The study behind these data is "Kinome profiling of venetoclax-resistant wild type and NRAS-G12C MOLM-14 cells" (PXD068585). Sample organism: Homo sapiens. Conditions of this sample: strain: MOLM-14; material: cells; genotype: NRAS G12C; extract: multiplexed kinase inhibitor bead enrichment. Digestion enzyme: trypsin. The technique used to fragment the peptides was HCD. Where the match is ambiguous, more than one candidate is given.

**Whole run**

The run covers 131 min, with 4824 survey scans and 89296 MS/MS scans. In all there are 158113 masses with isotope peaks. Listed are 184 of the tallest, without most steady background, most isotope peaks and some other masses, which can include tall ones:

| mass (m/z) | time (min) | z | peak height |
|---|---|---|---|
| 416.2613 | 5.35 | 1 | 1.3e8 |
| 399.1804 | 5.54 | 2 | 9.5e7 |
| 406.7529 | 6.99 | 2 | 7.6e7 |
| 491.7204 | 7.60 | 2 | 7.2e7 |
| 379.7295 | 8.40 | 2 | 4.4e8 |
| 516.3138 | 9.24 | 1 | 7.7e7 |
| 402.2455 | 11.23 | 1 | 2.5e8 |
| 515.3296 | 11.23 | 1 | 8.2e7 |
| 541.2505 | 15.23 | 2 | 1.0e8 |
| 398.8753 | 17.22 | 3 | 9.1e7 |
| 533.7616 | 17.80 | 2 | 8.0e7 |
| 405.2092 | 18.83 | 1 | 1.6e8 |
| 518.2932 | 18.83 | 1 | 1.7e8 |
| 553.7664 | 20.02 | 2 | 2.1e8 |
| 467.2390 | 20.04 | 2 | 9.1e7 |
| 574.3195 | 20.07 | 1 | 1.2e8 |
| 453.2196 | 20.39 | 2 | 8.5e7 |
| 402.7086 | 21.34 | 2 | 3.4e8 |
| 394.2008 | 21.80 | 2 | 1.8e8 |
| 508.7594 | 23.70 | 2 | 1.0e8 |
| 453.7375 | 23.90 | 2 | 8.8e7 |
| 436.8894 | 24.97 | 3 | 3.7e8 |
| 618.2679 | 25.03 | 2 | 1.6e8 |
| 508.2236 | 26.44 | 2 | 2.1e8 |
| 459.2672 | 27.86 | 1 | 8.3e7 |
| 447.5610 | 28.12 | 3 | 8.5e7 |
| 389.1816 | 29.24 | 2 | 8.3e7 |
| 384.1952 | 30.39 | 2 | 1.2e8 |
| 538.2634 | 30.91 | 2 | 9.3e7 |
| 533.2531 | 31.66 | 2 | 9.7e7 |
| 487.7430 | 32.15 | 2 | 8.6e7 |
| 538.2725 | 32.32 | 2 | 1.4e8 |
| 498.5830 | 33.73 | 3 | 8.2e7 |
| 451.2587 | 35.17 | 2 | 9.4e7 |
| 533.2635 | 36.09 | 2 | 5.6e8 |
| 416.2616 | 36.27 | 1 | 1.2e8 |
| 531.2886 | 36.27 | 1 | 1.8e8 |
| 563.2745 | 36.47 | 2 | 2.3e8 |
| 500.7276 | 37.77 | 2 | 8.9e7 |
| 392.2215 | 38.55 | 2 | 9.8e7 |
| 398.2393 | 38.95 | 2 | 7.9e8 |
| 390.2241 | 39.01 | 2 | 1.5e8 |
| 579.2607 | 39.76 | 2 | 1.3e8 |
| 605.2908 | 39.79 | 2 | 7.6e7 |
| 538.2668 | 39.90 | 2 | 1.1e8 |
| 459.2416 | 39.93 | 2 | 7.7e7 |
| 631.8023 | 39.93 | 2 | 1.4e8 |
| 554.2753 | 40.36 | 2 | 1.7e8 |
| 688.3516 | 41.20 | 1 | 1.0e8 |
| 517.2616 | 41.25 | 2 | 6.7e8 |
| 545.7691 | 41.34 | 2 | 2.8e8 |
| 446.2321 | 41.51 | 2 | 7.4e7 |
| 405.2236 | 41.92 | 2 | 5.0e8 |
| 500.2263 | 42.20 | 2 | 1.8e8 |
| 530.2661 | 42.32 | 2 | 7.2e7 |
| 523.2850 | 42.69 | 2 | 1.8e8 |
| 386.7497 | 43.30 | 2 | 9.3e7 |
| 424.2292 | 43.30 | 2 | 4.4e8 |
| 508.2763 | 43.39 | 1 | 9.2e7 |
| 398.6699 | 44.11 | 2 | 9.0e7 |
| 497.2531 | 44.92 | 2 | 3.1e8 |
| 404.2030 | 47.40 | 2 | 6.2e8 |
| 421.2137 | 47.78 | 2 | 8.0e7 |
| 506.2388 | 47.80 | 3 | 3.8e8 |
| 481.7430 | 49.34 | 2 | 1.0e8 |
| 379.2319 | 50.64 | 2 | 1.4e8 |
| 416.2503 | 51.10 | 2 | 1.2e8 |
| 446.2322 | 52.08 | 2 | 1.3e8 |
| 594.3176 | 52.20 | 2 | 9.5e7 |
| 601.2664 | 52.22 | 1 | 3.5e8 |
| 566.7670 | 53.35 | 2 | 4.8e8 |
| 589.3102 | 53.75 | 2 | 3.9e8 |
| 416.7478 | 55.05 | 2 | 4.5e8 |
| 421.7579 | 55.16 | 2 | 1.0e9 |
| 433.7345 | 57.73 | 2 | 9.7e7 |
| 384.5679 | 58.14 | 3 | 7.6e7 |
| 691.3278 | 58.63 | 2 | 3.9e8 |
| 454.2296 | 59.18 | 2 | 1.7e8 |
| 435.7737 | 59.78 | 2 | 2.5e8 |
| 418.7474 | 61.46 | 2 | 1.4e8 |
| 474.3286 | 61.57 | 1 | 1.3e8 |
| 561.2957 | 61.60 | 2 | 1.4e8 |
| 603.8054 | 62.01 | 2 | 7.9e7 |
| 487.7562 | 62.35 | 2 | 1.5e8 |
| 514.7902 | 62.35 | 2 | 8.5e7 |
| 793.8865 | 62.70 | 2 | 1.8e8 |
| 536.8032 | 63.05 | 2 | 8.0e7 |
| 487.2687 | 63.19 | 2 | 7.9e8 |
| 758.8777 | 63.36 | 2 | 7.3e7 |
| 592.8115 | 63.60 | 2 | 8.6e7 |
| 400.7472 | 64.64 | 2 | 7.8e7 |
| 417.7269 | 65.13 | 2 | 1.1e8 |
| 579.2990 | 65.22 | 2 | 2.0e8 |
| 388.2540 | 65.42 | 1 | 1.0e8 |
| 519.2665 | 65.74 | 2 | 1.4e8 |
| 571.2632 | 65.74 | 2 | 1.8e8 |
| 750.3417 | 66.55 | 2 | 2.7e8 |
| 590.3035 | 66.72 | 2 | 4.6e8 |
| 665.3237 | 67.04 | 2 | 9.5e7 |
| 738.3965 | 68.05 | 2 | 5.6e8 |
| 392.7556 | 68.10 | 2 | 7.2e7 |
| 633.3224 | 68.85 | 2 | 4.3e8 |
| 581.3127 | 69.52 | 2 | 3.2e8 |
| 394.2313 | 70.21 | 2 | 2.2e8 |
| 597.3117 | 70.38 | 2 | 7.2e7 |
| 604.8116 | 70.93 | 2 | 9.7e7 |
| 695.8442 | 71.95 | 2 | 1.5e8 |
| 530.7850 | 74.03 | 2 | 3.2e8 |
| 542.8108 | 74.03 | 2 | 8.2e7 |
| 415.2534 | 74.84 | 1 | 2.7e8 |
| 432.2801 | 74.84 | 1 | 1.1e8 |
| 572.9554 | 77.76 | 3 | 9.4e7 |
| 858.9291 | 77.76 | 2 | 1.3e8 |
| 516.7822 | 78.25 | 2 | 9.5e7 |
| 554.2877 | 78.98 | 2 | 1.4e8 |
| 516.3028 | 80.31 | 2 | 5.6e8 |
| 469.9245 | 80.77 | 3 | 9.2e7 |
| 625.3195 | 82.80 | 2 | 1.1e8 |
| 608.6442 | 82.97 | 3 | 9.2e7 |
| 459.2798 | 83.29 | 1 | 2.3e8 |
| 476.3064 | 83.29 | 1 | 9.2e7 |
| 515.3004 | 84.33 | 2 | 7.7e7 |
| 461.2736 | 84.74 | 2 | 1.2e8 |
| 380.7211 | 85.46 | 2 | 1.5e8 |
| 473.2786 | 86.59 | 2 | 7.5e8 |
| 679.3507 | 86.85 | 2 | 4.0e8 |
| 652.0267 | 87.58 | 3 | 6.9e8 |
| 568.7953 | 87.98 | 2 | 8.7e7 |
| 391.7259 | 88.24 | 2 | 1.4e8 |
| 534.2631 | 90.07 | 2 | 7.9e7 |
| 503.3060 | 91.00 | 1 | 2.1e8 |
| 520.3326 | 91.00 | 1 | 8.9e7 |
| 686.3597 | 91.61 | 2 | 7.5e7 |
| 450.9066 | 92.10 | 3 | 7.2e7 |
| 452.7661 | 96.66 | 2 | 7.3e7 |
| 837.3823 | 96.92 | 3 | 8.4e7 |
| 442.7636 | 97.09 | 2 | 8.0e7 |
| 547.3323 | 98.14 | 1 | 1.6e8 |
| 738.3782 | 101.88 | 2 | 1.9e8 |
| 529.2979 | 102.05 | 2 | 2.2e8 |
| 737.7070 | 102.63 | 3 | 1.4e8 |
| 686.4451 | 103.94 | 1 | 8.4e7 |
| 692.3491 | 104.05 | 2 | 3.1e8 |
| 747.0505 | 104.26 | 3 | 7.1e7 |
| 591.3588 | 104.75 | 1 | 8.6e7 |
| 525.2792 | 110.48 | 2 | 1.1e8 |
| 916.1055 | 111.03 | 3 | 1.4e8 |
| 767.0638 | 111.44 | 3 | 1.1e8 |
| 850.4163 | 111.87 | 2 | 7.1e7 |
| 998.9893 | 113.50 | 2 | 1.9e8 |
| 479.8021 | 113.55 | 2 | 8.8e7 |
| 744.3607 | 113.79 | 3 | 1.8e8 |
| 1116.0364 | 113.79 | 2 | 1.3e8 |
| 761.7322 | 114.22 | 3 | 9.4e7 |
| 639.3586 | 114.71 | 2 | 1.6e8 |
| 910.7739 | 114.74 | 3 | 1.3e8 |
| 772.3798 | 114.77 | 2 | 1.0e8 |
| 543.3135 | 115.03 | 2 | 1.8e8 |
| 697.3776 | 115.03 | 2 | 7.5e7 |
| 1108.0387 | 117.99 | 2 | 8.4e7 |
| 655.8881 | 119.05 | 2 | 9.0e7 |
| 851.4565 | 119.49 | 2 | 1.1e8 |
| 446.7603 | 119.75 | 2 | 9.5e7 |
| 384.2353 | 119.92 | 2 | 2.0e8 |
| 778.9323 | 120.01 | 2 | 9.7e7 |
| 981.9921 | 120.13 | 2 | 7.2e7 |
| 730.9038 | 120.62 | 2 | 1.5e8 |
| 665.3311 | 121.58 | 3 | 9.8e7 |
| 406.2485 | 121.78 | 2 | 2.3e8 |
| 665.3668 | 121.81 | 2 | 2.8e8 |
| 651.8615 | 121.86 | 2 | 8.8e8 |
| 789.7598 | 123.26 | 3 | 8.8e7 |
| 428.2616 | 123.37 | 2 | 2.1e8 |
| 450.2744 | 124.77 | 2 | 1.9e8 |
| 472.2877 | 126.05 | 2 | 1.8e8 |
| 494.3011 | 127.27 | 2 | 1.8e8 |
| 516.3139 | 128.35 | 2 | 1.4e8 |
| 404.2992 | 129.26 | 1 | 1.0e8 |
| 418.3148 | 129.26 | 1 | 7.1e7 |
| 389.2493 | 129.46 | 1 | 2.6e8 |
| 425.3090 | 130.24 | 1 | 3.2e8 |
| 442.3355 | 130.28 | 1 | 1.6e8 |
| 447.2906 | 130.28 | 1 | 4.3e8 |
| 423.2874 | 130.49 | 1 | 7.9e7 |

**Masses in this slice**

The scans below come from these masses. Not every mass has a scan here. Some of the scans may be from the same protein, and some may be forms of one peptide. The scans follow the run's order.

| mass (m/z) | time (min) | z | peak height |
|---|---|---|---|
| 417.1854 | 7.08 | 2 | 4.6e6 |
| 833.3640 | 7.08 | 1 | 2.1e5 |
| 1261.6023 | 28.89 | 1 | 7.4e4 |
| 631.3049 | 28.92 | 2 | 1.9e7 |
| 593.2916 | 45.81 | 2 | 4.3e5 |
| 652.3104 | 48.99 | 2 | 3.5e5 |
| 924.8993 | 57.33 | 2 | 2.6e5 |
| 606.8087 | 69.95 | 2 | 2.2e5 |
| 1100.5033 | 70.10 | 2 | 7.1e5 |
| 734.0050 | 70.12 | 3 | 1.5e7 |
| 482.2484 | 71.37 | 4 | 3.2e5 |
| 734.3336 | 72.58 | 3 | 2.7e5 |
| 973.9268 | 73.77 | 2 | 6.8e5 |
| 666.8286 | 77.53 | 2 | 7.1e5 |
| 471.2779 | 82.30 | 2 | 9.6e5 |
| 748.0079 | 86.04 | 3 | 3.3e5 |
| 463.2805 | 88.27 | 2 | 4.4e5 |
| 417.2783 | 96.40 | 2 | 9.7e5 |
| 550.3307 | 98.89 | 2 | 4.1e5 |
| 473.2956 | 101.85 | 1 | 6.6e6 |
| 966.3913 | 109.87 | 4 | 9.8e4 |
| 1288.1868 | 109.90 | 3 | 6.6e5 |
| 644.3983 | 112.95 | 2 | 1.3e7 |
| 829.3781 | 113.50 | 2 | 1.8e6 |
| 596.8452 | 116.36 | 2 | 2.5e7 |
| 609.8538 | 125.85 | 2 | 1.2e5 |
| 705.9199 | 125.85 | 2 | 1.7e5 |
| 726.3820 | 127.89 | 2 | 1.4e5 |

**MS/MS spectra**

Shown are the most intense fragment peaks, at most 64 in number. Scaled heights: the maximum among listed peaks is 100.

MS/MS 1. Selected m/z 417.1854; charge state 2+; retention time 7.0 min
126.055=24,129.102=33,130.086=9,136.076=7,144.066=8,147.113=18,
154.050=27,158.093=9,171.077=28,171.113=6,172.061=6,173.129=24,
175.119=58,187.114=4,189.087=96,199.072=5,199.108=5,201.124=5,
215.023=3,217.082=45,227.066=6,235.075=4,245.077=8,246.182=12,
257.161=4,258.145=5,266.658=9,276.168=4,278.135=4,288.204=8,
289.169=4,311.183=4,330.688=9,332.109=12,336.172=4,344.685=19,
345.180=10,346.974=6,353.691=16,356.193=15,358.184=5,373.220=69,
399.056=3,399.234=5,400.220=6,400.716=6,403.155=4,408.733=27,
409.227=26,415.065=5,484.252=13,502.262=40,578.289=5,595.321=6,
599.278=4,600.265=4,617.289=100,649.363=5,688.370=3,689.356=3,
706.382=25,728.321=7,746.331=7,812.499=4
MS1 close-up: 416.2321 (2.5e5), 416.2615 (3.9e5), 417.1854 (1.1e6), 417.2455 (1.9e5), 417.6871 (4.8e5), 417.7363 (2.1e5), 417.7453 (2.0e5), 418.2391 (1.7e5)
Peak assignments: 158.093 is y1-NH3, 171.113 is int PT-CO, 175.119 is y1, 189.087 is a2, 199.072 is b2-H2O, 199.108 is int PT, 217.082 is b2, 227.066 is int ED-H2O, 245.077 is int ED, 276.168 is y2, 332.109 is b3, 356.193 is y3-NH3, 373.220 is y3, 484.252 is y4-H2O, 502.262 is y4, 599.278 is y5-H2O, 600.265 is y5-NH3, 617.289 is y5, 728.321 is y6-H2O, 746.331 is y6
Ranking:
* SEDEPTR	99%
Source protein: Transportin-1 (TNPO1, Q92973) (or a close relative)

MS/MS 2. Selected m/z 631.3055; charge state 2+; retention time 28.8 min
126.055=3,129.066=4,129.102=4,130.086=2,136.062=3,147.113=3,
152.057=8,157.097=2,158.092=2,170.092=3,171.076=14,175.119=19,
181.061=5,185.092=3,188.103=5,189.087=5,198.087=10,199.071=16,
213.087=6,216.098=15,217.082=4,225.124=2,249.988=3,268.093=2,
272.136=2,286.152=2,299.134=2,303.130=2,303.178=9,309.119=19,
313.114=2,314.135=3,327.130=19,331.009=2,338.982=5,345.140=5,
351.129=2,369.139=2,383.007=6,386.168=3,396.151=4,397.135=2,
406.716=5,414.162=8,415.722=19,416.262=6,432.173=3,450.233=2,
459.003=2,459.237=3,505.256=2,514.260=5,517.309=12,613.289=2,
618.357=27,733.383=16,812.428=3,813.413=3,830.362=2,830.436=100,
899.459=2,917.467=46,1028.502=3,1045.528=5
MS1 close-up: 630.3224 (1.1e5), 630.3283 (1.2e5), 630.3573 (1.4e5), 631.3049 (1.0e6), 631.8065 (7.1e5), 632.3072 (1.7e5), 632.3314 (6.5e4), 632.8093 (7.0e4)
Peak assignments: 157.097 is int SP-CO, 158.092 is y1-NH3, 175.119 is y1, 185.092 is int SP, 188.103 is int SQ-CO, 189.087 is a2, 198.087 is int SQ-H2O, 199.071 is b2-H2O, 213.087 is int PD, 216.098 is int SQ, 217.082 is b2, 286.152 is y2-NH3, 303.130 is int SQS, 303.178 is y2, 314.135 is int PDT, 327.130 is b3-H2O, 345.140 is b3, 406.716 is y7-H2O²⁺, 414.162 is b4-H2O, 415.722 is y7²⁺, 416.262 is y3, 432.173 is b4, 450.233 is y8-H2O²⁺, 459.237 is y8²⁺, 514.260 is y9-H2O²⁺, 517.309 is y4, 618.357 is y5, 733.383 is y6, 812.428 is y7-H2O, 813.413 is y7-NH3, 830.436 is y7, 899.459 is y8-H2O, 917.467 is y8, 1028.502 is y9-NH3, 1045.528 is y9
Ranking:
* ESQSPDTTIQR	99%
Source protein: Transportin-1 (TNPO1, Q92973)

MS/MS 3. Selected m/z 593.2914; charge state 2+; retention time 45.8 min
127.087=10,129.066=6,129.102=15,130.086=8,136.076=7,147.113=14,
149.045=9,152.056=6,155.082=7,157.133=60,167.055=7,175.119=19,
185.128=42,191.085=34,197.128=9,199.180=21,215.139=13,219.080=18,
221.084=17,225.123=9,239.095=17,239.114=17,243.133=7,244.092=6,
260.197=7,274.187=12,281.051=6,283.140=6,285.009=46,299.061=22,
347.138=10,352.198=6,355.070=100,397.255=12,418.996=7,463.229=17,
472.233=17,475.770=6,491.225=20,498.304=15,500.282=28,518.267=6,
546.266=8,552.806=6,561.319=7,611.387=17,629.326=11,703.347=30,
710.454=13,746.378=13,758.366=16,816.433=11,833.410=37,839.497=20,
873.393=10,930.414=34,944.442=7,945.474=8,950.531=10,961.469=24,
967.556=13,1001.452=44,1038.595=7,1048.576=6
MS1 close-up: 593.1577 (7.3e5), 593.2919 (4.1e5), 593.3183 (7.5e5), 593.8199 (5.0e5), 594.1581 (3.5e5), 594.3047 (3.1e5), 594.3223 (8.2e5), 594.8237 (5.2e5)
Peak assignments: 157.133 is a2, 175.119 is y1, 185.128 is b2, 244.092 is int AGD, 274.187 is y2, 500.282 is y4, 629.326 is y5, 758.366 is y6, 873.393 is y7, 930.414 is y8, 1001.452 is y9
Ranking:
* ALAGDEEPEVR	99%
Source protein: Transportin-1 (TNPO1, Q92973)

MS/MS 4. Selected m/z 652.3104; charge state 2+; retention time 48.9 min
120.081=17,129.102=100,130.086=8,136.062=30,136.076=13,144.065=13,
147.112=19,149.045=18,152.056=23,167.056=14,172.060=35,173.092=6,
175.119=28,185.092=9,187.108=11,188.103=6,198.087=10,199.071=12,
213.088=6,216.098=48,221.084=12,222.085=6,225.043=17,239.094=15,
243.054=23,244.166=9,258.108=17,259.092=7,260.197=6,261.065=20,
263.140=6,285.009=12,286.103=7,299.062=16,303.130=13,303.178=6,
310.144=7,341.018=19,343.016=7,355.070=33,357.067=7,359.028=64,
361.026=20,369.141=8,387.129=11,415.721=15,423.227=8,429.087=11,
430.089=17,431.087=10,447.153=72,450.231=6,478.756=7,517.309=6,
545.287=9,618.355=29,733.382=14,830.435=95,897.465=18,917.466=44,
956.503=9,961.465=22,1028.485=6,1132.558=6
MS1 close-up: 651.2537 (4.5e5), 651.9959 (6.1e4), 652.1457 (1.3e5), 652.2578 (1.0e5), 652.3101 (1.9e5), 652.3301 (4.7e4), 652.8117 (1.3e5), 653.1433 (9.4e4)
Compared with scan 2, this peptide measures about 42.01 Da heavier. The peaks in common include that scan's y1, y2, y4, y5, y6, y7, y7²⁺ and y8. Moved by the same mass: that scan's b2 to 259.092.
Peak assignments: 144.065 is a1, 172.060 is b1, 175.119 is y1, 259.092 is b2, 303.130 is int SQS, 303.178 is y2, 369.141 is b3-H2O, 415.721 is y7²⁺, 450.231 is y8-H2O²⁺, 517.309 is y4, 618.355 is y5, 733.382 is y6, 830.435 is y7, 917.466 is y8, 1132.558 is y10
Ranking:
* [+42.0106]-ESQSPDTTIQR	85%
Source protein: Transportin-1 (TNPO1, Q92973)

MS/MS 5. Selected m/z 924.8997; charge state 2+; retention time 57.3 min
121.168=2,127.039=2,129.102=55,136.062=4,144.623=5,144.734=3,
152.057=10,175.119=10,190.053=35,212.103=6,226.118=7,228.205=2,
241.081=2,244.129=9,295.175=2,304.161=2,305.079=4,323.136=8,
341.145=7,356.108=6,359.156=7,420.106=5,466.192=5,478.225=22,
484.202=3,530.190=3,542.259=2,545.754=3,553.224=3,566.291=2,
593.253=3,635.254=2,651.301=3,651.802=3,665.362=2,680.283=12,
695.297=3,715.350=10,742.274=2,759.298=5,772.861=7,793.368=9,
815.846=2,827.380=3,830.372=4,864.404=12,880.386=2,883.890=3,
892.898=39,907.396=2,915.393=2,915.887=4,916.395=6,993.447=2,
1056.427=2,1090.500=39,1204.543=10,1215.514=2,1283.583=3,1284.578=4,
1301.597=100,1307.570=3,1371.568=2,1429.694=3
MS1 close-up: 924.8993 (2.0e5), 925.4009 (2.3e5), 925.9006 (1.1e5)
Peak assignments: 175.119 is y1, 190.053 is b1, 212.103 is int PN, 241.081 is b2-CH4SO, 244.129 is int DK, 304.161 is y2, 305.079 is b2, 323.136 is int NPE-H2O, 341.145 is int NPE, 356.108 is b3-CH4SO, 359.156 is int DDK, 420.106 is b3, 478.225 is y4, 484.202 is b4-CH4SO, 530.190 is b4-H2O, 545.754 is y10²⁺, 593.253 is y5, 651.301 is y12²⁺, 651.802 is y12²⁺+i, 680.283 is y6, 695.297 is b6-CH4SO, 715.350 is y13²⁺, 742.274 is b6-NH3, 759.298 is b6, 772.861 is y14²⁺, 793.368 is y7, 830.372 is y15²⁺, 864.404 is y8, 892.898 is precursor-CH4SO²⁺, 915.887 is precursor-H2O²⁺, 916.395 is precursor-H2O²⁺+i, 993.447 is y9, 1056.427 is b9, 1090.500 is y10, 1204.543 is y11, 1283.583 is y12-H2O, 1284.578 is y12-NH3, 1301.597 is y12, 1307.570 is b12-CH4SO, 1371.568 is b12, 1429.694 is y13
Ranking:
* [+42.0106]-M[+15.9949]DDKPNPEALSDSSER	99%
Source protein: Manganese-dependent ADP-ribose/CDP-alcohol diphosphatase (ADPRM, Q3LIE5)

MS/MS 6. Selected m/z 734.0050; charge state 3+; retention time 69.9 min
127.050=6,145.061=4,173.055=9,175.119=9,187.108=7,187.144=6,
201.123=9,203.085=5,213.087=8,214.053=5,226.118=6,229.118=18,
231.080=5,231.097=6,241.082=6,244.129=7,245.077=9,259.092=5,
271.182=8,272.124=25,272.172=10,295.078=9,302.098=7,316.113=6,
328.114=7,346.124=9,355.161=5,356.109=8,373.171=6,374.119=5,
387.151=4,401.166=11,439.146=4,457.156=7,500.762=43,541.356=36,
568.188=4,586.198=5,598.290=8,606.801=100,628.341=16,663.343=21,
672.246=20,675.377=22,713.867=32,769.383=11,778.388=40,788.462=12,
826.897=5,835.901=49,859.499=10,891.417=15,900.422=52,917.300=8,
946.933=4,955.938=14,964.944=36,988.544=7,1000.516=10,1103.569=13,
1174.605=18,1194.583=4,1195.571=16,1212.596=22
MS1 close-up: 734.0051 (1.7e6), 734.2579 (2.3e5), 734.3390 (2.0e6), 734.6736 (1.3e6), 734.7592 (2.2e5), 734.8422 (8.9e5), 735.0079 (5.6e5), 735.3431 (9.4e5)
Peak assignments: 145.061 is a2, 173.055 is b2, 175.119 is y1, 201.123 is int VE-CO, 213.087 is int PD, 229.118 is int VE, 231.097 is int ET, 241.082 is int EE-H2O, 244.129 is a3, 245.077 is int ED, 259.092 is int EE, 271.182 is y4²⁺, 272.124 is b3, 272.172 is y2, 328.114 is int DET-H2O, 346.124 is int DET, 356.109 is int EED-H2O, 373.171 is a4, 374.119 is int EED, 401.166 is b4, 500.762 is y8²⁺, 541.356 is y4, 598.290 is y10-NH3²⁺, 606.801 is y10²⁺, 663.343 is y11²⁺, 672.246 is int PDSEQD, 713.867 is y12²⁺, 769.383 is y13-H2O²⁺, 778.388 is y13²⁺, 826.897 is y14-H2O²⁺, 835.901 is y14²⁺, 891.417 is y15-H2O²⁺, 900.422 is y15²⁺, 955.938 is y16-H2O²⁺, 964.944 is y16²⁺, 1000.516 is y8, 1194.583 is y10-H2O, 1195.571 is y10-NH3, 1212.596 is y10
Ranking:
* GDVEEDETIPDSEQDIRPR	99%
Source protein: Transportin-1 (TNPO1, Q92973)
Looks chimeric with: M[+15.9949]M[+15.9949]ADEALGSGLVSR/2 at m/z 734.84, with 295.078 is b2, 675.377 is y7, 788.462 is y8, 859.499 is y9, 988.544 is y10, 1103.569 is y11, 1174.605 is y12

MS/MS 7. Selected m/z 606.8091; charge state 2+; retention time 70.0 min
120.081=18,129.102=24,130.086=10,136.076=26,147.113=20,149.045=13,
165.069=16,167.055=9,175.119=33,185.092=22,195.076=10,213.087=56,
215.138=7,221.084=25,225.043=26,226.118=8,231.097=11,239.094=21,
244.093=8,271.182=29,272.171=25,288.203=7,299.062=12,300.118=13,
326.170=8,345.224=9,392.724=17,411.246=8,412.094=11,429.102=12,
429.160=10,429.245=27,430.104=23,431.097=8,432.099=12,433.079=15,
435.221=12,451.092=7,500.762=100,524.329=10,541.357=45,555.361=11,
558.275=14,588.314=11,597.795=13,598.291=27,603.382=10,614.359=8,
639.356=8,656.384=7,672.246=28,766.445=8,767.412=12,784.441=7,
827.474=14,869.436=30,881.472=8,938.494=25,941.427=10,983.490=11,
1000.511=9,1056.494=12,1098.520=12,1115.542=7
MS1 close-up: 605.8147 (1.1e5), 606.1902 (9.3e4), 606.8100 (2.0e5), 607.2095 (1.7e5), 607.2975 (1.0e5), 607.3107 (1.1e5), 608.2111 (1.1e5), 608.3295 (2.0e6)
Compared with scan 6, the neutral mass is about 987.39 Da lighter. Recurring here: that scan's y1, y2, y4, y8 and y8²⁺.
Peak assignments: 175.119 is y1, 185.092 is a2, 195.076 is b2-H2O, 213.087 is b2, 244.093 is int QD, 272.171 is y2, 300.118 is b3, 392.724 is y6²⁺, 411.246 is y3-NH3, 429.160 is b4, 500.762 is y8²⁺, 524.329 is y4-NH3, 541.357 is y4, 558.275 is y9²⁺, 597.795 is precursor-H2O²⁺, 598.291 is precursor-NH3²⁺, 639.356 is y5-NH3, 656.384 is y5, 672.246 is b6, 767.412 is y6-NH3, 784.441 is y6, 941.427 is b8, 983.490 is y8-NH3, 1000.511 is y8, 1098.520 is y9-NH3, 1115.542 is y9
Ranking:
* PDSEQDIRPR	90%
Source protein: Transportin-1 (TNPO1, Q92973)

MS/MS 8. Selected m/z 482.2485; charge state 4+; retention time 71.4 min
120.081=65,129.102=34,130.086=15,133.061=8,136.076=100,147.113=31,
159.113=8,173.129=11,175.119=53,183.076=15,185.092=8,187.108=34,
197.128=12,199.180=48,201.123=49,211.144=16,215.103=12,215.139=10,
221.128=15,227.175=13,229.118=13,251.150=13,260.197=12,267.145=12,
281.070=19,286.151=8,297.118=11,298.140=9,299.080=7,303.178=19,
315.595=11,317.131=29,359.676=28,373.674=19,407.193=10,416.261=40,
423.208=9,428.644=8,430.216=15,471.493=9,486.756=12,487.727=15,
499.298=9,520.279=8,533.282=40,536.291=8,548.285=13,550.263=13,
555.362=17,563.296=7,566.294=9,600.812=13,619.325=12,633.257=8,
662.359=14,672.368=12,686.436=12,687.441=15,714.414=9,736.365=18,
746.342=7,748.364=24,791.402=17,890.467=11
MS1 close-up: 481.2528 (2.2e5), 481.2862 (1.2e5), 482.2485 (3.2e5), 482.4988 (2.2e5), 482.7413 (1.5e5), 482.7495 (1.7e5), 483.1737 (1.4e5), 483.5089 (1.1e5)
Peak assignments: 136.076 is immonium Y, 175.119 is y1, 199.180 is a2, 227.175 is b2, 286.151 is y2-NH3, 303.178 is y2, 416.261 is y3, 430.216 is b7²⁺, 486.756 is b8²⁺, 499.298 is y4-CH4SO, 536.291 is b9²⁺, 563.296 is y4, 600.812 is b10²⁺, 633.257 is int PHM[+15.9949]HN, 662.359 is y5-CH4SO, 746.342 is int PHM[+15.9949]HNI, 791.402 is y6-CH4SO, 890.467 is y7-CH4SO
Ranking:
* LLPHM[+15.9949]HNIVEYM[+15.9949]LQR	99%
Source protein: Transportin-1 (TNPO1, Q92973)

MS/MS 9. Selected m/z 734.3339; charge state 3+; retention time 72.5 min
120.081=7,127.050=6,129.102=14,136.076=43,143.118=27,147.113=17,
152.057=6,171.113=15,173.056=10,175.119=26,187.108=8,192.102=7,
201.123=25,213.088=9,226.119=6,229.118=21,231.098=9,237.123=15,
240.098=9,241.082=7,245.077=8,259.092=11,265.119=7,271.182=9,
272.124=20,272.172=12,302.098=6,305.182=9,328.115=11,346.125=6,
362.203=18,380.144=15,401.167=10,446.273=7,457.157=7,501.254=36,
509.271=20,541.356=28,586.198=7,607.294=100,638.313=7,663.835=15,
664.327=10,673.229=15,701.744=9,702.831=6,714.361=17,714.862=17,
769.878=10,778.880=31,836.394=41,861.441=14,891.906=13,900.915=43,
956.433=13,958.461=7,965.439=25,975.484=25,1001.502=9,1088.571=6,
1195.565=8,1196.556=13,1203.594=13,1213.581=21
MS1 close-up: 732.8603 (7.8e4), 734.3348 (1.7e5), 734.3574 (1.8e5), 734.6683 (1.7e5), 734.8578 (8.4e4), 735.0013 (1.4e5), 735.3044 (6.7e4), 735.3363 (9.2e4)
Relative to scan 6, this peptide measures about 0.99 Da heavier. Shared peaks include scan 6's b2, b3, b4, y1, y2, y4 and y4²⁺. Shifted by that mass, divided by the ion's charge: scan 6's y8 to 1001.502, y8²⁺ to 501.254, y10 to 1213.581, y10²⁺ to 607.294, y11²⁺ to 663.835.
Peak assignments: 173.056 is b2, 175.119 is y1, 201.123 is int VE-CO, 213.088 is int PD, 229.118 is int VE, 231.098 is int ET, 241.082 is int EE-H2O, 245.077 is int ED, 259.092 is int EE, 271.182 is y4²⁺, 272.124 is b3, 272.172 is y2, 328.115 is int DET-H2O, 346.125 is int DET, 401.167 is b4, 501.254 is y8²⁺, 541.356 is y4, 607.294 is y10²⁺, 663.835 is y11²⁺, 673.229 is int PDSEQ[+0.9840]D, 714.361 is y12²⁺, 714.862 is y12²⁺+i, 769.878 is y13-H2O²⁺, 778.880 is y13²⁺, 836.394 is y14²⁺, 891.906 is y15-H2O²⁺, 900.915 is y15²⁺, 956.433 is y16-H2O²⁺, 965.439 is y16²⁺, 1001.502 is y8, 1195.565 is y10-H2O, 1196.556 is y10-NH3, 1213.581 is y10
Ranking:
* GDVEEDETIPDSEQ[+0.9840]DIRPR	95%
Source protein: Transportin-1 (TNPO1, Q92973)

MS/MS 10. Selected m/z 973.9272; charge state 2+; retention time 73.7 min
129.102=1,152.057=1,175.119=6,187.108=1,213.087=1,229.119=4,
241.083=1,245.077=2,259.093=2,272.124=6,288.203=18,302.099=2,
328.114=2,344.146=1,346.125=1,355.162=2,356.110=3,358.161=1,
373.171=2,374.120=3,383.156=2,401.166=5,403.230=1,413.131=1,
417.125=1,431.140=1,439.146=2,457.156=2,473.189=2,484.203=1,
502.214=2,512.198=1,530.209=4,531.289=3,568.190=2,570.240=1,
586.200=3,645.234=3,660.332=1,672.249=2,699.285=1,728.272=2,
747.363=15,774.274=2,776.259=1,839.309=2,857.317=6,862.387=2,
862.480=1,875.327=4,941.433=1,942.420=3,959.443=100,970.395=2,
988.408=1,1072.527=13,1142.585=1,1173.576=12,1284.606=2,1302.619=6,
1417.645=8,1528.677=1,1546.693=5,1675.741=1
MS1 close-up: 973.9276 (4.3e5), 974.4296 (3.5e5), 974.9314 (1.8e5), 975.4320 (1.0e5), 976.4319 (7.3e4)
Against scan 6, the neutral mass is about 253.15 Da lighter. Recurring here: that scan's b3, b4 and y1. Moved by the same mass: that scan's y4 to 288.203 (y2 here), y8 to 747.363 (y6 here), y10 to 959.443 (y8 here).
Peak assignments: 175.119 is y1, 213.087 is int PD, 229.119 is int VE, 241.083 is int EE-H2O, 245.077 is int ED, 259.093 is int EE, 272.124 is b3, 288.203 is y2, 328.114 is int DET-H2O, 344.146 is int DVE, 346.125 is int DET, 356.110 is int EED-H2O, 358.161 is int VEE, 373.171 is a4, 374.120 is int EED, 383.156 is b4-H2O, 401.166 is b4, 403.230 is y3, 473.189 is int DVEE, 502.214 is a5, 512.198 is b5-H2O, 530.209 is b5, 531.289 is y4, 645.234 is b6, 660.332 is y5, 672.249 is int PDSEQD, 747.363 is y6, 774.274 is b7, 857.317 is b8-H2O, 862.387 is y7, 875.327 is b8, 941.433 is y8-H2O, 942.420 is y8-NH3, 959.443 is y8, 970.395 is b9-H2O, 988.408 is b9, 1072.527 is y9, 1173.576 is y10, 1284.606 is y11-H2O, 1302.619 is y11, 1417.645 is y12, 1528.677 is y13-H2O, 1546.693 is y13, 1675.741 is y14
Ranking:
* GDVEEDETIPDSEQDIR	99%
Source protein: Transportin-1 (TNPO1, Q92973)

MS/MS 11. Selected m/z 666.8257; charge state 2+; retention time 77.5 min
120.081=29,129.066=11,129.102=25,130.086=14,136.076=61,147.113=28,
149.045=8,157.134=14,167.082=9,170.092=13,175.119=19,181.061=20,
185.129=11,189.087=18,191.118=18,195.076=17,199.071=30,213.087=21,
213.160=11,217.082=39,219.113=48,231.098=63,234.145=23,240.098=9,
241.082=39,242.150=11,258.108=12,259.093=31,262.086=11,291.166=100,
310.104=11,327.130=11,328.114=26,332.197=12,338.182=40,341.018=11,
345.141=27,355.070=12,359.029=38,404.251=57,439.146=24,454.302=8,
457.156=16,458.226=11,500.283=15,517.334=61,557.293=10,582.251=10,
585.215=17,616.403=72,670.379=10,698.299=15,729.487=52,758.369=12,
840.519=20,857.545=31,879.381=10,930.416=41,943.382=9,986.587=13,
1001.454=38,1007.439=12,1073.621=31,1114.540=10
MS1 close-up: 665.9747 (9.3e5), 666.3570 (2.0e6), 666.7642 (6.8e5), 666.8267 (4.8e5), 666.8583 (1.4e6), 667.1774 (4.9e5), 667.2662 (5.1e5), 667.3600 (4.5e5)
Compared with scan 3, this peptide measures about 147.07 Da heavier. Recurring here: scan 3's y1, y4, y6 and y9. Moved by the same mass: scan 3's b2 to 332.197 (b3 here).
Peak assignments: 120.081 is immonium F, 175.119 is y1, 191.118 is a2, 219.113 is b2, 332.197 is b3, 500.283 is y4, 758.369 is y6, 930.416 is b9, 1001.454 is y9, 1114.540 is y10
Ranking:
* FALAGDEEPEVR	99%
Source protein: Transportin-1 (TNPO1, Q92973)

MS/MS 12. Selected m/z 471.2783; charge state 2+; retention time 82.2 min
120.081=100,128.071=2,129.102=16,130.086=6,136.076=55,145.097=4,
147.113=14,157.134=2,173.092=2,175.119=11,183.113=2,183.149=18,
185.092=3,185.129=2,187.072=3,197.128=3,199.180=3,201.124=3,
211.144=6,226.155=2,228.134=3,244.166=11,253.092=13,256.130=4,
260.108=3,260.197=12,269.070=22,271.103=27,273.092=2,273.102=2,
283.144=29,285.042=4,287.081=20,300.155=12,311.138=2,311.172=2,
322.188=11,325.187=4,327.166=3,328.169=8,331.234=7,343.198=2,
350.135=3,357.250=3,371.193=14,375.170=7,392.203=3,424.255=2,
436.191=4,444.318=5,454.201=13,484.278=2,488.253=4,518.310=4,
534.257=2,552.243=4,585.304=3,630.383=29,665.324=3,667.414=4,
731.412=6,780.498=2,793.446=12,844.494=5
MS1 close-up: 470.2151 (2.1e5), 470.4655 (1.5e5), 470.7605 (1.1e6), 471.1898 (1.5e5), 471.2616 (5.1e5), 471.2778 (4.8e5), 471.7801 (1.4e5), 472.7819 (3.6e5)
Peak assignments: 129.102 is y1-H2O, 130.086 is y1-NH3, 147.113 is y1, 183.149 is a2, 211.144 is b2, 226.155 is y2-H2O, 244.166 is y2, 325.187 is b3, 357.250 is y3, 585.304 is b5, 667.414 is y6-CH4SO, 731.412 is y6, 780.498 is y7-CH4SO, 844.494 is y7
Ranking:
* PLNIM[+15.9949]IPK	90%
Source protein: Transportin-1 (TNPO1, Q92973) (or a close relative)

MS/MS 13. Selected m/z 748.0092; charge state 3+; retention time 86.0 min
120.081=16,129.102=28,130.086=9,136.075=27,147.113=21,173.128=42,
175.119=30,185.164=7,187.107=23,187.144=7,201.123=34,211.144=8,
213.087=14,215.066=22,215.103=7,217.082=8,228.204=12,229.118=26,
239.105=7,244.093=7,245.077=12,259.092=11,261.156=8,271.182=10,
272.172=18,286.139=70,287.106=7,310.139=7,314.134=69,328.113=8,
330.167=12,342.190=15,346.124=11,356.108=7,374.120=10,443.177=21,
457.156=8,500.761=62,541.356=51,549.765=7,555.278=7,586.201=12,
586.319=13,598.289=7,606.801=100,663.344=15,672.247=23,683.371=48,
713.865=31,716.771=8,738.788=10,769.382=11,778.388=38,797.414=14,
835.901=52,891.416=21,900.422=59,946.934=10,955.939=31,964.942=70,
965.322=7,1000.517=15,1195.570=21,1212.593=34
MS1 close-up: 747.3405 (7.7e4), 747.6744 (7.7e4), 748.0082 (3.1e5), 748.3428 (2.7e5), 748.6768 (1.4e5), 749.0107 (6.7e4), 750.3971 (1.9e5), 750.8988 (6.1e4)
Relative to scan 6, this peptide measures about 42.01 Da heavier. Shared peaks include that scan's y10, y10²⁺, y11²⁺, y12²⁺, y13²⁺, y14²⁺, y15²⁺ and y16²⁺. Moved by the same mass: scan 6's b2 to 215.066, b3 to 314.134, b4 to 443.177.
Peak assignments: 175.119 is y1, 187.107 is int DV-CO, 201.123 is int VE-CO, 211.144 is int IP, 213.087 is int PD, 215.066 is b2, 215.103 is int DV, 217.082 is int SE, 229.118 is int VE, 244.093 is int QD, 245.077 is int ED, 259.092 is int EE, 271.182 is y4²⁺, 272.172 is y2, 286.139 is a3, 314.134 is b3, 328.113 is int DET-H2O, 346.124 is int DET, 356.108 is int EED-H2O, 374.120 is int EED, 443.177 is b4, 500.761 is y8²⁺, 541.356 is y4, 549.765 is y9-NH3²⁺, 598.289 is y10-NH3²⁺, 606.801 is y10²⁺, 663.344 is y11²⁺, 672.247 is int PDSEQD, 713.865 is y12²⁺, 769.382 is y13-H2O²⁺, 778.388 is y13²⁺, 835.901 is y14²⁺, 891.416 is y15-H2O²⁺, 900.422 is y15²⁺, 955.939 is y16-H2O²⁺, 964.942 is y16²⁺, 1000.517 is y8, 1195.570 is y10-NH3, 1212.593 is y10
Ranking:
* [+42.0106]-GDVEEDETIPDSEQDIRPR	85%
Source protein: Transportin-1 (TNPO1, Q92973)

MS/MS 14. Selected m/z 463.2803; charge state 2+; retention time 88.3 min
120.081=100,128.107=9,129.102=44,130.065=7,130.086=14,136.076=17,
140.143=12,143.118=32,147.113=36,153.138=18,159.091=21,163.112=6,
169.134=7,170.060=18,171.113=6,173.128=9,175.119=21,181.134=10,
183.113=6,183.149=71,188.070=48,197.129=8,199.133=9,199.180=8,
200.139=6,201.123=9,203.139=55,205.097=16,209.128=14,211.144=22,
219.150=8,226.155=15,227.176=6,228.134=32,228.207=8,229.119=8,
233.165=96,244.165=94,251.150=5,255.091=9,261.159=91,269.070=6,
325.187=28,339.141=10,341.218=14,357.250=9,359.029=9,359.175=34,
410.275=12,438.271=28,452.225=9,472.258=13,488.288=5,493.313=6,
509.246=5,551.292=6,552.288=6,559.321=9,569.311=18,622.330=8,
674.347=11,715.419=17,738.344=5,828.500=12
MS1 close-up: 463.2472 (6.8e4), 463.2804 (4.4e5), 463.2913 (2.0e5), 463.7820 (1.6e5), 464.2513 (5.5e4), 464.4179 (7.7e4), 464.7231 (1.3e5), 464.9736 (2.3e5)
Against scan 12, the neutral mass is about 16.00 Da lighter. Shared peaks include scan 12's b2, b3, y1, y2 and y3. Shifted by that mass: that scan's b5 to 569.311, y6 to 715.419, y7 to 828.500.
Peak assignments: 129.102 is y1-H2O, 130.086 is y1-NH3, 147.113 is y1, 183.149 is a2, 211.144 is b2, 226.155 is y2-H2O, 244.165 is y2, 325.187 is b3, 341.218 is int LNI, 357.250 is y3, 359.175 is int NIM, 410.275 is a4, 438.271 is b4, 472.258 is int LNIM, 488.288 is y4, 552.288 is b5-NH3, 569.311 is b5, 715.419 is y6, 828.500 is y7
Ranking:
* PLNIMIPK	99%
Source protein: Transportin-1 (TNPO1, Q92973) (or a close relative)

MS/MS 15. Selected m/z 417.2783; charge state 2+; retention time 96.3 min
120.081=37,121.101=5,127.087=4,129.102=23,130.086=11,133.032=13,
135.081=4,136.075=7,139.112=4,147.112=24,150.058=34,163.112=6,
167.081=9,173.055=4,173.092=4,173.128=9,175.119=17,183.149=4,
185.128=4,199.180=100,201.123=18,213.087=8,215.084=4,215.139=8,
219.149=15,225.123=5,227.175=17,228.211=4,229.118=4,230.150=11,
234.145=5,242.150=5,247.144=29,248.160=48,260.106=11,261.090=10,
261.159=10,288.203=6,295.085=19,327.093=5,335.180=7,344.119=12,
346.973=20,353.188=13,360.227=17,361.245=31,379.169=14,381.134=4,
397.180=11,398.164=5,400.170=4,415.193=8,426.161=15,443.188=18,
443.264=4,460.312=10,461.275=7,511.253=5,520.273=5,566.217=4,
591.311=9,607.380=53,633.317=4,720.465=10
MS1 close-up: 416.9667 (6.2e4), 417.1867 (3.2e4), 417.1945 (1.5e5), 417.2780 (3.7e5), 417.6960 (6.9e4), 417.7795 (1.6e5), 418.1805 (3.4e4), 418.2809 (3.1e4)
Peak assignments: 120.081 is immonium F, 129.102 is y1-H2O, 130.086 is y1-NH3, 147.112 is y1, 199.180 is a2, 215.139 is int LT, 219.149 is int FV-CO, 227.175 is b2, 230.150 is y2-H2O, 247.144 is int FV, 248.160 is y2, 261.159 is int IF, 360.227 is int IFV, 361.245 is y3, 460.312 is y4, 461.275 is int FVLT, 607.380 is y5, 720.465 is y6
Ranking:
* LIFVLTK	95%
Source protein: Transportin-1 (TNPO1, Q92973) (or a close relative)

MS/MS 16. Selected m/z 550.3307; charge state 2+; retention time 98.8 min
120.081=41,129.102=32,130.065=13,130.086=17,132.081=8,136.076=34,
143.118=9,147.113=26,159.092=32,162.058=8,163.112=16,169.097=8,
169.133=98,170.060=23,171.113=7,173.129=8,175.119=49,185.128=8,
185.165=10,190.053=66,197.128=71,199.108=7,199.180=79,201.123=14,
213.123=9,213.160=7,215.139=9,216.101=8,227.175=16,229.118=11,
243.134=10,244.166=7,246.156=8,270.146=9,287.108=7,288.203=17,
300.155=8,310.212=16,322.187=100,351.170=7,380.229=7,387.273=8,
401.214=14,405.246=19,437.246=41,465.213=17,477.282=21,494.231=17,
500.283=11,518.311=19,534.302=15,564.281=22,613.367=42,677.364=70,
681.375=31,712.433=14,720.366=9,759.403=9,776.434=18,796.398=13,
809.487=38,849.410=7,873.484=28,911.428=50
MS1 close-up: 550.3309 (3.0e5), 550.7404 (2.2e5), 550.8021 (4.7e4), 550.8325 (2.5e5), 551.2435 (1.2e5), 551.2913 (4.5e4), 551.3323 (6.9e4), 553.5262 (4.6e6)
Peak assignments: 129.102 is y1-H2O, 130.086 is y1-NH3, 147.113 is y1, 199.180 is a2, 227.175 is b2, 310.212 is int IPV, 351.170 is y3, 401.214 is y4-CH4SO, 405.246 is y8-CH4SO²⁺, 437.246 is y8²⁺, 465.213 is y4, 500.283 is y5-CH4SO, 564.281 is y5, 613.367 is y6-CH4SO, 677.364 is y6, 712.433 is y7-CH4SO, 759.403 is y7-NH3, 776.434 is y7, 809.487 is y8-CH4SO, 873.484 is y8
Ranking:
* LIPVLVNGM[+15.9949]K	99%
Source protein: Transportin-1 (TNPO1, Q92973)

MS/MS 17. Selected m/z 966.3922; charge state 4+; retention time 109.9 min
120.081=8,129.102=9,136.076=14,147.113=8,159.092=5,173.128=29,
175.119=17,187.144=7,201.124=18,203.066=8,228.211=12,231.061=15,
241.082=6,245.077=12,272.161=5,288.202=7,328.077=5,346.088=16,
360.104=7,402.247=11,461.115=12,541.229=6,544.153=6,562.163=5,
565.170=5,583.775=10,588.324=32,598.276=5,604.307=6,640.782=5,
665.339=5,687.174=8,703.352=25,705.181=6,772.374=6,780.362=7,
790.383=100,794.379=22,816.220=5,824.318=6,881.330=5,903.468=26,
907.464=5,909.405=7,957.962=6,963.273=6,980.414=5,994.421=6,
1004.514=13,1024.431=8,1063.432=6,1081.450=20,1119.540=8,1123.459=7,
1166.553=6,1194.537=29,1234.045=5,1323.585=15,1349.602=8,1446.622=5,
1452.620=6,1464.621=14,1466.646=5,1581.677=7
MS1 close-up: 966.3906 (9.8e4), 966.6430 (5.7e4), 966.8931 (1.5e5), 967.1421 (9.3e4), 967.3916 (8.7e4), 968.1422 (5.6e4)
Peak assignments: 159.092 is immonium W, 173.128 is a2, 175.119 is y1, 201.124 is b2, 203.066 is int SD, 231.061 is int DD, 245.077 is int DE, 272.161 is b3, 288.202 is y2, 346.088 is int DDD, 360.104 is int DED, 402.247 is y3, 461.115 is int DDDD, 541.229 is b10²⁺, 588.324 is y4, 665.339 is b6, 703.352 is y5, 772.374 is y6-H2O, 780.362 is b7, 790.383 is y6, 903.468 is y7, 909.405 is b8, 1004.514 is y8, 1024.431 is b9, 1081.450 is b10, 1119.540 is y9, 1194.537 is b11, 1323.585 is b12, 1349.602 is y11, 1446.622 is y12-H2O, 1452.620 is b13, 1464.621 is y12, 1581.677 is b14
Ranking:
* TVAQQHDEDGIEEEDDDDDEIDDDDTISDWNLR	99%
Source protein: Transportin-1 (TNPO1, Q92973)

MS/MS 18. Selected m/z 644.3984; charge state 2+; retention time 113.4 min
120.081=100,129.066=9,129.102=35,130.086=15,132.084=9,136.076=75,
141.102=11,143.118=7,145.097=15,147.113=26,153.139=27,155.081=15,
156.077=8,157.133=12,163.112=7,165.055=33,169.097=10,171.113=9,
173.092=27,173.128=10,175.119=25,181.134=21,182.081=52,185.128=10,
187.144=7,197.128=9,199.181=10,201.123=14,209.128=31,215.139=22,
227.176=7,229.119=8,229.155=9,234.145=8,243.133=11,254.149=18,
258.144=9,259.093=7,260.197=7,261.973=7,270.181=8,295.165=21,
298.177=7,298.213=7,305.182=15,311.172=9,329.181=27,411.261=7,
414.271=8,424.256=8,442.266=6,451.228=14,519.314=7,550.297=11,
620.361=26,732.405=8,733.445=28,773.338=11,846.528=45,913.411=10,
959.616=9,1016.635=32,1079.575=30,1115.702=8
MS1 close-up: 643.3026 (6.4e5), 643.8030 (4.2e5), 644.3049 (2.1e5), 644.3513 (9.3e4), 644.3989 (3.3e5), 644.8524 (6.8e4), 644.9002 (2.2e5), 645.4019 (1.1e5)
Peak assignments: 129.102 is y1-H2O, 130.086 is y1-NH3, 145.097 is a2, 147.113 is y1, 155.081 is b2-H2O, 173.092 is b2, 234.145 is y2, 254.149 is b3-H2O, 258.144 is int TVG, 270.181 is int VGI, 305.182 is y3, 311.172 is b4-H2O, 329.181 is b4, 414.271 is a5, 424.256 is b5-H2O, 442.266 is b5, 519.314 is y5, 620.361 is y6, 733.445 is y7, 846.528 is y8, 959.616 is y9, 1016.635 is y10, 1115.702 is y11
Ranking:
* ATVGILITTIASK	99%
Source protein: Transportin-1 (TNPO1, Q92973)

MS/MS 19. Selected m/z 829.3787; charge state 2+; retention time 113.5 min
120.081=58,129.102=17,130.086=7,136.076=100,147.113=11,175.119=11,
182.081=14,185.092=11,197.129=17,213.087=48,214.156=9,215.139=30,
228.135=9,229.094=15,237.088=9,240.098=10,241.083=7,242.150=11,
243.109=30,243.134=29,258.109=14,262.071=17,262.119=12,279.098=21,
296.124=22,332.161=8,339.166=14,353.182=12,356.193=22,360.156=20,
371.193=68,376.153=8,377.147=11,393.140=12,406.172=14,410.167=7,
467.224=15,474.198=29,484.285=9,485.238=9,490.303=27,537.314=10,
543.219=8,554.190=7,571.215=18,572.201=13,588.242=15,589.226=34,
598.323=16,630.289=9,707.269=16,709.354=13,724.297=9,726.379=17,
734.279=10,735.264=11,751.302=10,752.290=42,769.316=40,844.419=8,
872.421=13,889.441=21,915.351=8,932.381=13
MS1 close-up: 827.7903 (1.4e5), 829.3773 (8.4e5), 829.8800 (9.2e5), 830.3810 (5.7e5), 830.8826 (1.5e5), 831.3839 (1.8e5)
Peak assignments: 120.081 is immonium F, 136.076 is immonium Y, 182.081 is y1, 185.092 is int PD-CO, 213.087 is int PD, 214.156 is int QL-CO, 215.139 is a2, 228.135 is int LN, 229.094 is int NN, 240.098 is int EQ-H2O, 242.150 is int QL, 243.109 is int NQ, 243.134 is b2, 258.109 is int EQ, 262.119 is int FN, 279.098 is y2-NH3, 296.124 is y2, 353.182 is b3-H2O, 356.193 is int QLN, 360.156 is int PDF, 371.193 is b3, 376.153 is int YPD, 377.147 is int DFN, 393.140 is y3-NH3, 406.172 is int NQY, 410.167 is y3, 474.198 is int PDFN, 485.238 is int EQLN, 588.242 is int PDFNN, 598.323 is b5, 709.354 is b6-NH3, 726.379 is b6, 751.302 is y6-H2O, 752.290 is y6-NH3, 769.316 is y6, 872.421 is b7-NH3, 889.441 is b7, 915.351 is y7-NH3, 932.381 is y7
Ranking:
* LEQLNQYPDFNNY	99%
Source protein: Transportin-1 (TNPO1, Q92973)

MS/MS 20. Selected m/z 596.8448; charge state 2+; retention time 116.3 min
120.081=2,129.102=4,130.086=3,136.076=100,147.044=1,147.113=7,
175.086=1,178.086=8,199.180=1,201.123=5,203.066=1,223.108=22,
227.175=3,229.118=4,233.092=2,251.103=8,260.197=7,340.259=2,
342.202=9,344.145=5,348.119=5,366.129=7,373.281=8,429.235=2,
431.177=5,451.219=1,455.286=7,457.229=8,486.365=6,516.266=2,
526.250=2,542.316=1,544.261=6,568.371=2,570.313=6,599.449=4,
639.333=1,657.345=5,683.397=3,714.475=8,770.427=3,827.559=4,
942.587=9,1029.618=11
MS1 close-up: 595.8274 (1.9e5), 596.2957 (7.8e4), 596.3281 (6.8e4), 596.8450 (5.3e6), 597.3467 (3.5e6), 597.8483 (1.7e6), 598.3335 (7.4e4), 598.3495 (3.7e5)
Peak assignments: 129.102 is y1-H2O, 130.086 is y1-NH3, 136.076 is immonium Y, 147.113 is y1, 199.180 is int II-CO, 201.123 is int DI-CO, 203.066 is int SD, 223.108 is a2, 227.175 is int II, 229.118 is int DI, 233.092 is b2-H2O, 251.103 is b2, 260.197 is y2, 340.259 is int IIL, 342.202 is int IDI, 344.145 is int DID, 348.119 is b3-H2O, 366.129 is b3, 373.281 is y3, 431.177 is int SDID, 455.286 is int IDII, 457.229 is int DIDI, 486.365 is y4, 599.449 is y5, 714.475 is y6, 827.559 is y7, 942.587 is y8, 1029.618 is y9
Ranking:
* YSDIDIILLK	99%
Source protein: Transportin-1 (TNPO1, Q92973)

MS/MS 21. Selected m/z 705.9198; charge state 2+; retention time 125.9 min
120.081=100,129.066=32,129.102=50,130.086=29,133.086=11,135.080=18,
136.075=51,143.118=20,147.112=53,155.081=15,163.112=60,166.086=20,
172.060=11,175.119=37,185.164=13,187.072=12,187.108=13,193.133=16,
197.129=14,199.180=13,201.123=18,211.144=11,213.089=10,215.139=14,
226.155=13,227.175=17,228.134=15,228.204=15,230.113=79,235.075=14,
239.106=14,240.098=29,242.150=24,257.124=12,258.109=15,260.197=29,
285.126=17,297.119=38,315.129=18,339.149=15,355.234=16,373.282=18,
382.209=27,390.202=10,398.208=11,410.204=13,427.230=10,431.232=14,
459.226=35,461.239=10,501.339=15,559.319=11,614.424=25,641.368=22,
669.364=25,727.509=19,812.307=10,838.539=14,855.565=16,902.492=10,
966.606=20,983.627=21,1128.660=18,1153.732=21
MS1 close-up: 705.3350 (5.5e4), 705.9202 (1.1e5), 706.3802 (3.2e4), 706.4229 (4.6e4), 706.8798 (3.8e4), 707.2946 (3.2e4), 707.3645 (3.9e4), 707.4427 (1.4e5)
Peak assignments: 129.102 is y1-H2O, 130.086 is y1-NH3, 147.112 is y1, 230.113 is a2, 240.098 is b2-H2O, 258.109 is b2, 260.197 is y2, 297.119 is b3-H2O, 315.129 is b3, 355.234 is int QIL, 373.282 is y3, 410.204 is b4-H2O, 427.230 is int QGLQ, 501.339 is y4, 614.424 is y5, 727.509 is y6, 838.539 is y7-NH3, 855.565 is y7, 966.606 is y8-NH3, 983.627 is y8, 1153.732 is y10
Ranking:
* EQGLQQILQLLK	99%
Source protein: Transportin-1 (TNPO1, Q92973)

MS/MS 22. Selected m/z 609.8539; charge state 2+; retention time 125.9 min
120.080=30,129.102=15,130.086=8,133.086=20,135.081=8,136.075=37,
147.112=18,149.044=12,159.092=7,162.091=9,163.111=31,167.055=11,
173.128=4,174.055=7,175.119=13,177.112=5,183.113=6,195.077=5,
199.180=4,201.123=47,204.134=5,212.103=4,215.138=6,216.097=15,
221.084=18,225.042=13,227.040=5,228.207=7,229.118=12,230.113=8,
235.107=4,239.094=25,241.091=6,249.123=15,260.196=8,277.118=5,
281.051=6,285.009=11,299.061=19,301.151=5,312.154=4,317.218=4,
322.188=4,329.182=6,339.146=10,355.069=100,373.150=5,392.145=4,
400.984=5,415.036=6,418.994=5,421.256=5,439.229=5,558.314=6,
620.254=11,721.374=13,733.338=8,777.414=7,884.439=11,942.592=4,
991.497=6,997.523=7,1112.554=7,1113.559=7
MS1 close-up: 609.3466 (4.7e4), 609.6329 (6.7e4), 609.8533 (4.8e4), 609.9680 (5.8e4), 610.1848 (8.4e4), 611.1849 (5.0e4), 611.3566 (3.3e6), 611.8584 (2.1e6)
Compared with scan 20, this peptide measures about 26.02 Da heavier. Shared peaks include scan 20's y1, y2 and y8. Moved by the same mass: that scan's b2 to 277.118, b3 to 392.145.
Peak assignments: 129.102 is y1-H2O, 130.086 is y1-NH3, 136.075 is immonium Y, 147.112 is y1, 162.091 is a1, 249.123 is a2, 260.196 is y2, 277.118 is b2, 392.145 is b3, 620.254 is b5, 733.338 is b6, 942.592 is y8
Ranking:
* [+26.0157]-YSDIDIILLK	70%
Source protein: Transportin-1 (TNPO1, Q92973), if the peptide is right

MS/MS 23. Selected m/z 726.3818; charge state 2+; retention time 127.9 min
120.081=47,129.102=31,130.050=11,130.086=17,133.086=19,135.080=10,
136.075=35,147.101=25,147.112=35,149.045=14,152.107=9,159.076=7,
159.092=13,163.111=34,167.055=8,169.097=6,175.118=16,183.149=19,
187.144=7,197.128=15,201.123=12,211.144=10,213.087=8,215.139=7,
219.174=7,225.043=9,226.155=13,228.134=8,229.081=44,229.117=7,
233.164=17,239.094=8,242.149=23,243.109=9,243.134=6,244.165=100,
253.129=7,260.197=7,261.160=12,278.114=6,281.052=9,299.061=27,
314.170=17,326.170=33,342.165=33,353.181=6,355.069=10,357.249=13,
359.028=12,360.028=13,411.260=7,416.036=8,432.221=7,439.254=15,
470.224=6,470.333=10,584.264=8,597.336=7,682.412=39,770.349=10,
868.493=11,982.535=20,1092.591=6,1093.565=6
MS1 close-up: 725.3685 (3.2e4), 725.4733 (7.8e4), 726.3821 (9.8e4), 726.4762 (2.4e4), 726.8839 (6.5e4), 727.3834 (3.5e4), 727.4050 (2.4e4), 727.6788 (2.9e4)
Peak assignments: 129.102 is y1-H2O, 130.086 is y1-NH3, 147.112 is y1, 159.092 is immonium W, 226.155 is y2-H2O, 229.081 is b2, 244.165 is y2, 314.170 is a3, 326.170 is int PDL, 342.165 is b3, 357.249 is y3, 439.254 is int PDLL, 470.224 is b4, 470.333 is y4, 584.264 is b5, 682.412 is y6, 770.349 is b6, 868.493 is y7, 982.535 is y8, 1092.591 is y9-H2O, 1093.565 is y9-NH3
Ranking:
* [+42.0106]-GELQNWPDLLPK	90%
Source protein: Transportin-1 (TNPO1, Q92973)

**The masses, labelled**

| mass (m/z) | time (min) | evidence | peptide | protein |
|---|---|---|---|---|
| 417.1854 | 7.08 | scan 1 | SEDEPTR | TNPO1 (or a close relative) |
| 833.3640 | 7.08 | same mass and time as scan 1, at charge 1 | SEDEPTR | TNPO1 (or a close relative) |
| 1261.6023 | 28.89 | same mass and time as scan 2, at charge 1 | ESQSPDTTIQR | TNPO1 |
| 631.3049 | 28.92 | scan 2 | ESQSPDTTIQR | TNPO1 |
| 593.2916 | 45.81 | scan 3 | ALAGDEEPEVR | TNPO1 |
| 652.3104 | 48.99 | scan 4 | [+42.0106]-ESQSPDTTIQR | TNPO1 |
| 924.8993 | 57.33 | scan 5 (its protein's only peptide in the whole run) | [+42.0106]-M[+15.9949]DDKPNPEALSDSSER | ADPRM (rests on one peptide) |
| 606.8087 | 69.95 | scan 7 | PDSEQDIRPR | TNPO1 |
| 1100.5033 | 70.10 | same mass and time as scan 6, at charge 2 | GDVEEDETIPDSEQDIRPR | TNPO1 |
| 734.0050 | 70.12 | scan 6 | GDVEEDETIPDSEQDIRPR | TNPO1 |
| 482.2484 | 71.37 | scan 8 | LLPHM[+15.9949]HNIVEYM[+15.9949]LQR | TNPO1 |
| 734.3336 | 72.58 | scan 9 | GDVEEDETIPDSEQ[+0.9840]DIRPR | TNPO1 |
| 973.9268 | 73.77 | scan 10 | GDVEEDETIPDSEQDIR | TNPO1 |
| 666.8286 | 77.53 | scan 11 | FALAGDEEPEVR | TNPO1 |
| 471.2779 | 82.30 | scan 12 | PLNIM[+15.9949]IPK | TNPO1 (or a close relative) |
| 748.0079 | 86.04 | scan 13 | [+42.0106]-GDVEEDETIPDSEQDIRPR | TNPO1 |
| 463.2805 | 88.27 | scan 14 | PLNIMIPK | TNPO1 (or a close relative) |
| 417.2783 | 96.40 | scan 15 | LIFVLTK | TNPO1 (or a close relative) |
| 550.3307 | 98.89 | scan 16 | LIPVLVNGM[+15.9949]K | TNPO1 |
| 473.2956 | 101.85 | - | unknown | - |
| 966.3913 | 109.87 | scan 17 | TVAQQHDEDGIEEEDDDDDEIDDDDTISDWNLR | TNPO1 |
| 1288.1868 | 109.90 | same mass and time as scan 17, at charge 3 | TVAQQHDEDGIEEEDDDDDEIDDDDTISDWNLR | TNPO1 |
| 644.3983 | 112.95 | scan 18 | ATVGILITTIASK | TNPO1 |
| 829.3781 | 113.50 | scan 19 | LEQLNQYPDFNNY | TNPO1 |
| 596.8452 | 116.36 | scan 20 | YSDIDIILLK | TNPO1 |
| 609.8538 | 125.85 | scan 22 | [+26.0157]-YSDIDIILLK (uncertain) | TNPO1, if the peptide is right |
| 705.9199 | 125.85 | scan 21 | EQGLQQILQLLK | TNPO1 |
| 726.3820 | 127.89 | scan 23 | [+42.0106]-GELQNWPDLLPK | TNPO1 |

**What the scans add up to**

- Scans 1, 2, 3, 4, 6, 7, 8, 9, 10, 11, 12, 13, 14, 15, 16, 17, 18, 19, 20, 21 and 23: 17 peptides of Transportin-1 (TNPO1, Q92973). These scans cover residues 17-39, 45-64, 67-73, 116-140, 179-186, 229-240, 258-272, 308-346 and 352-384 of its 898 residues. 3 of the peptides could also come from a close relative. Scan 22 may belong here too.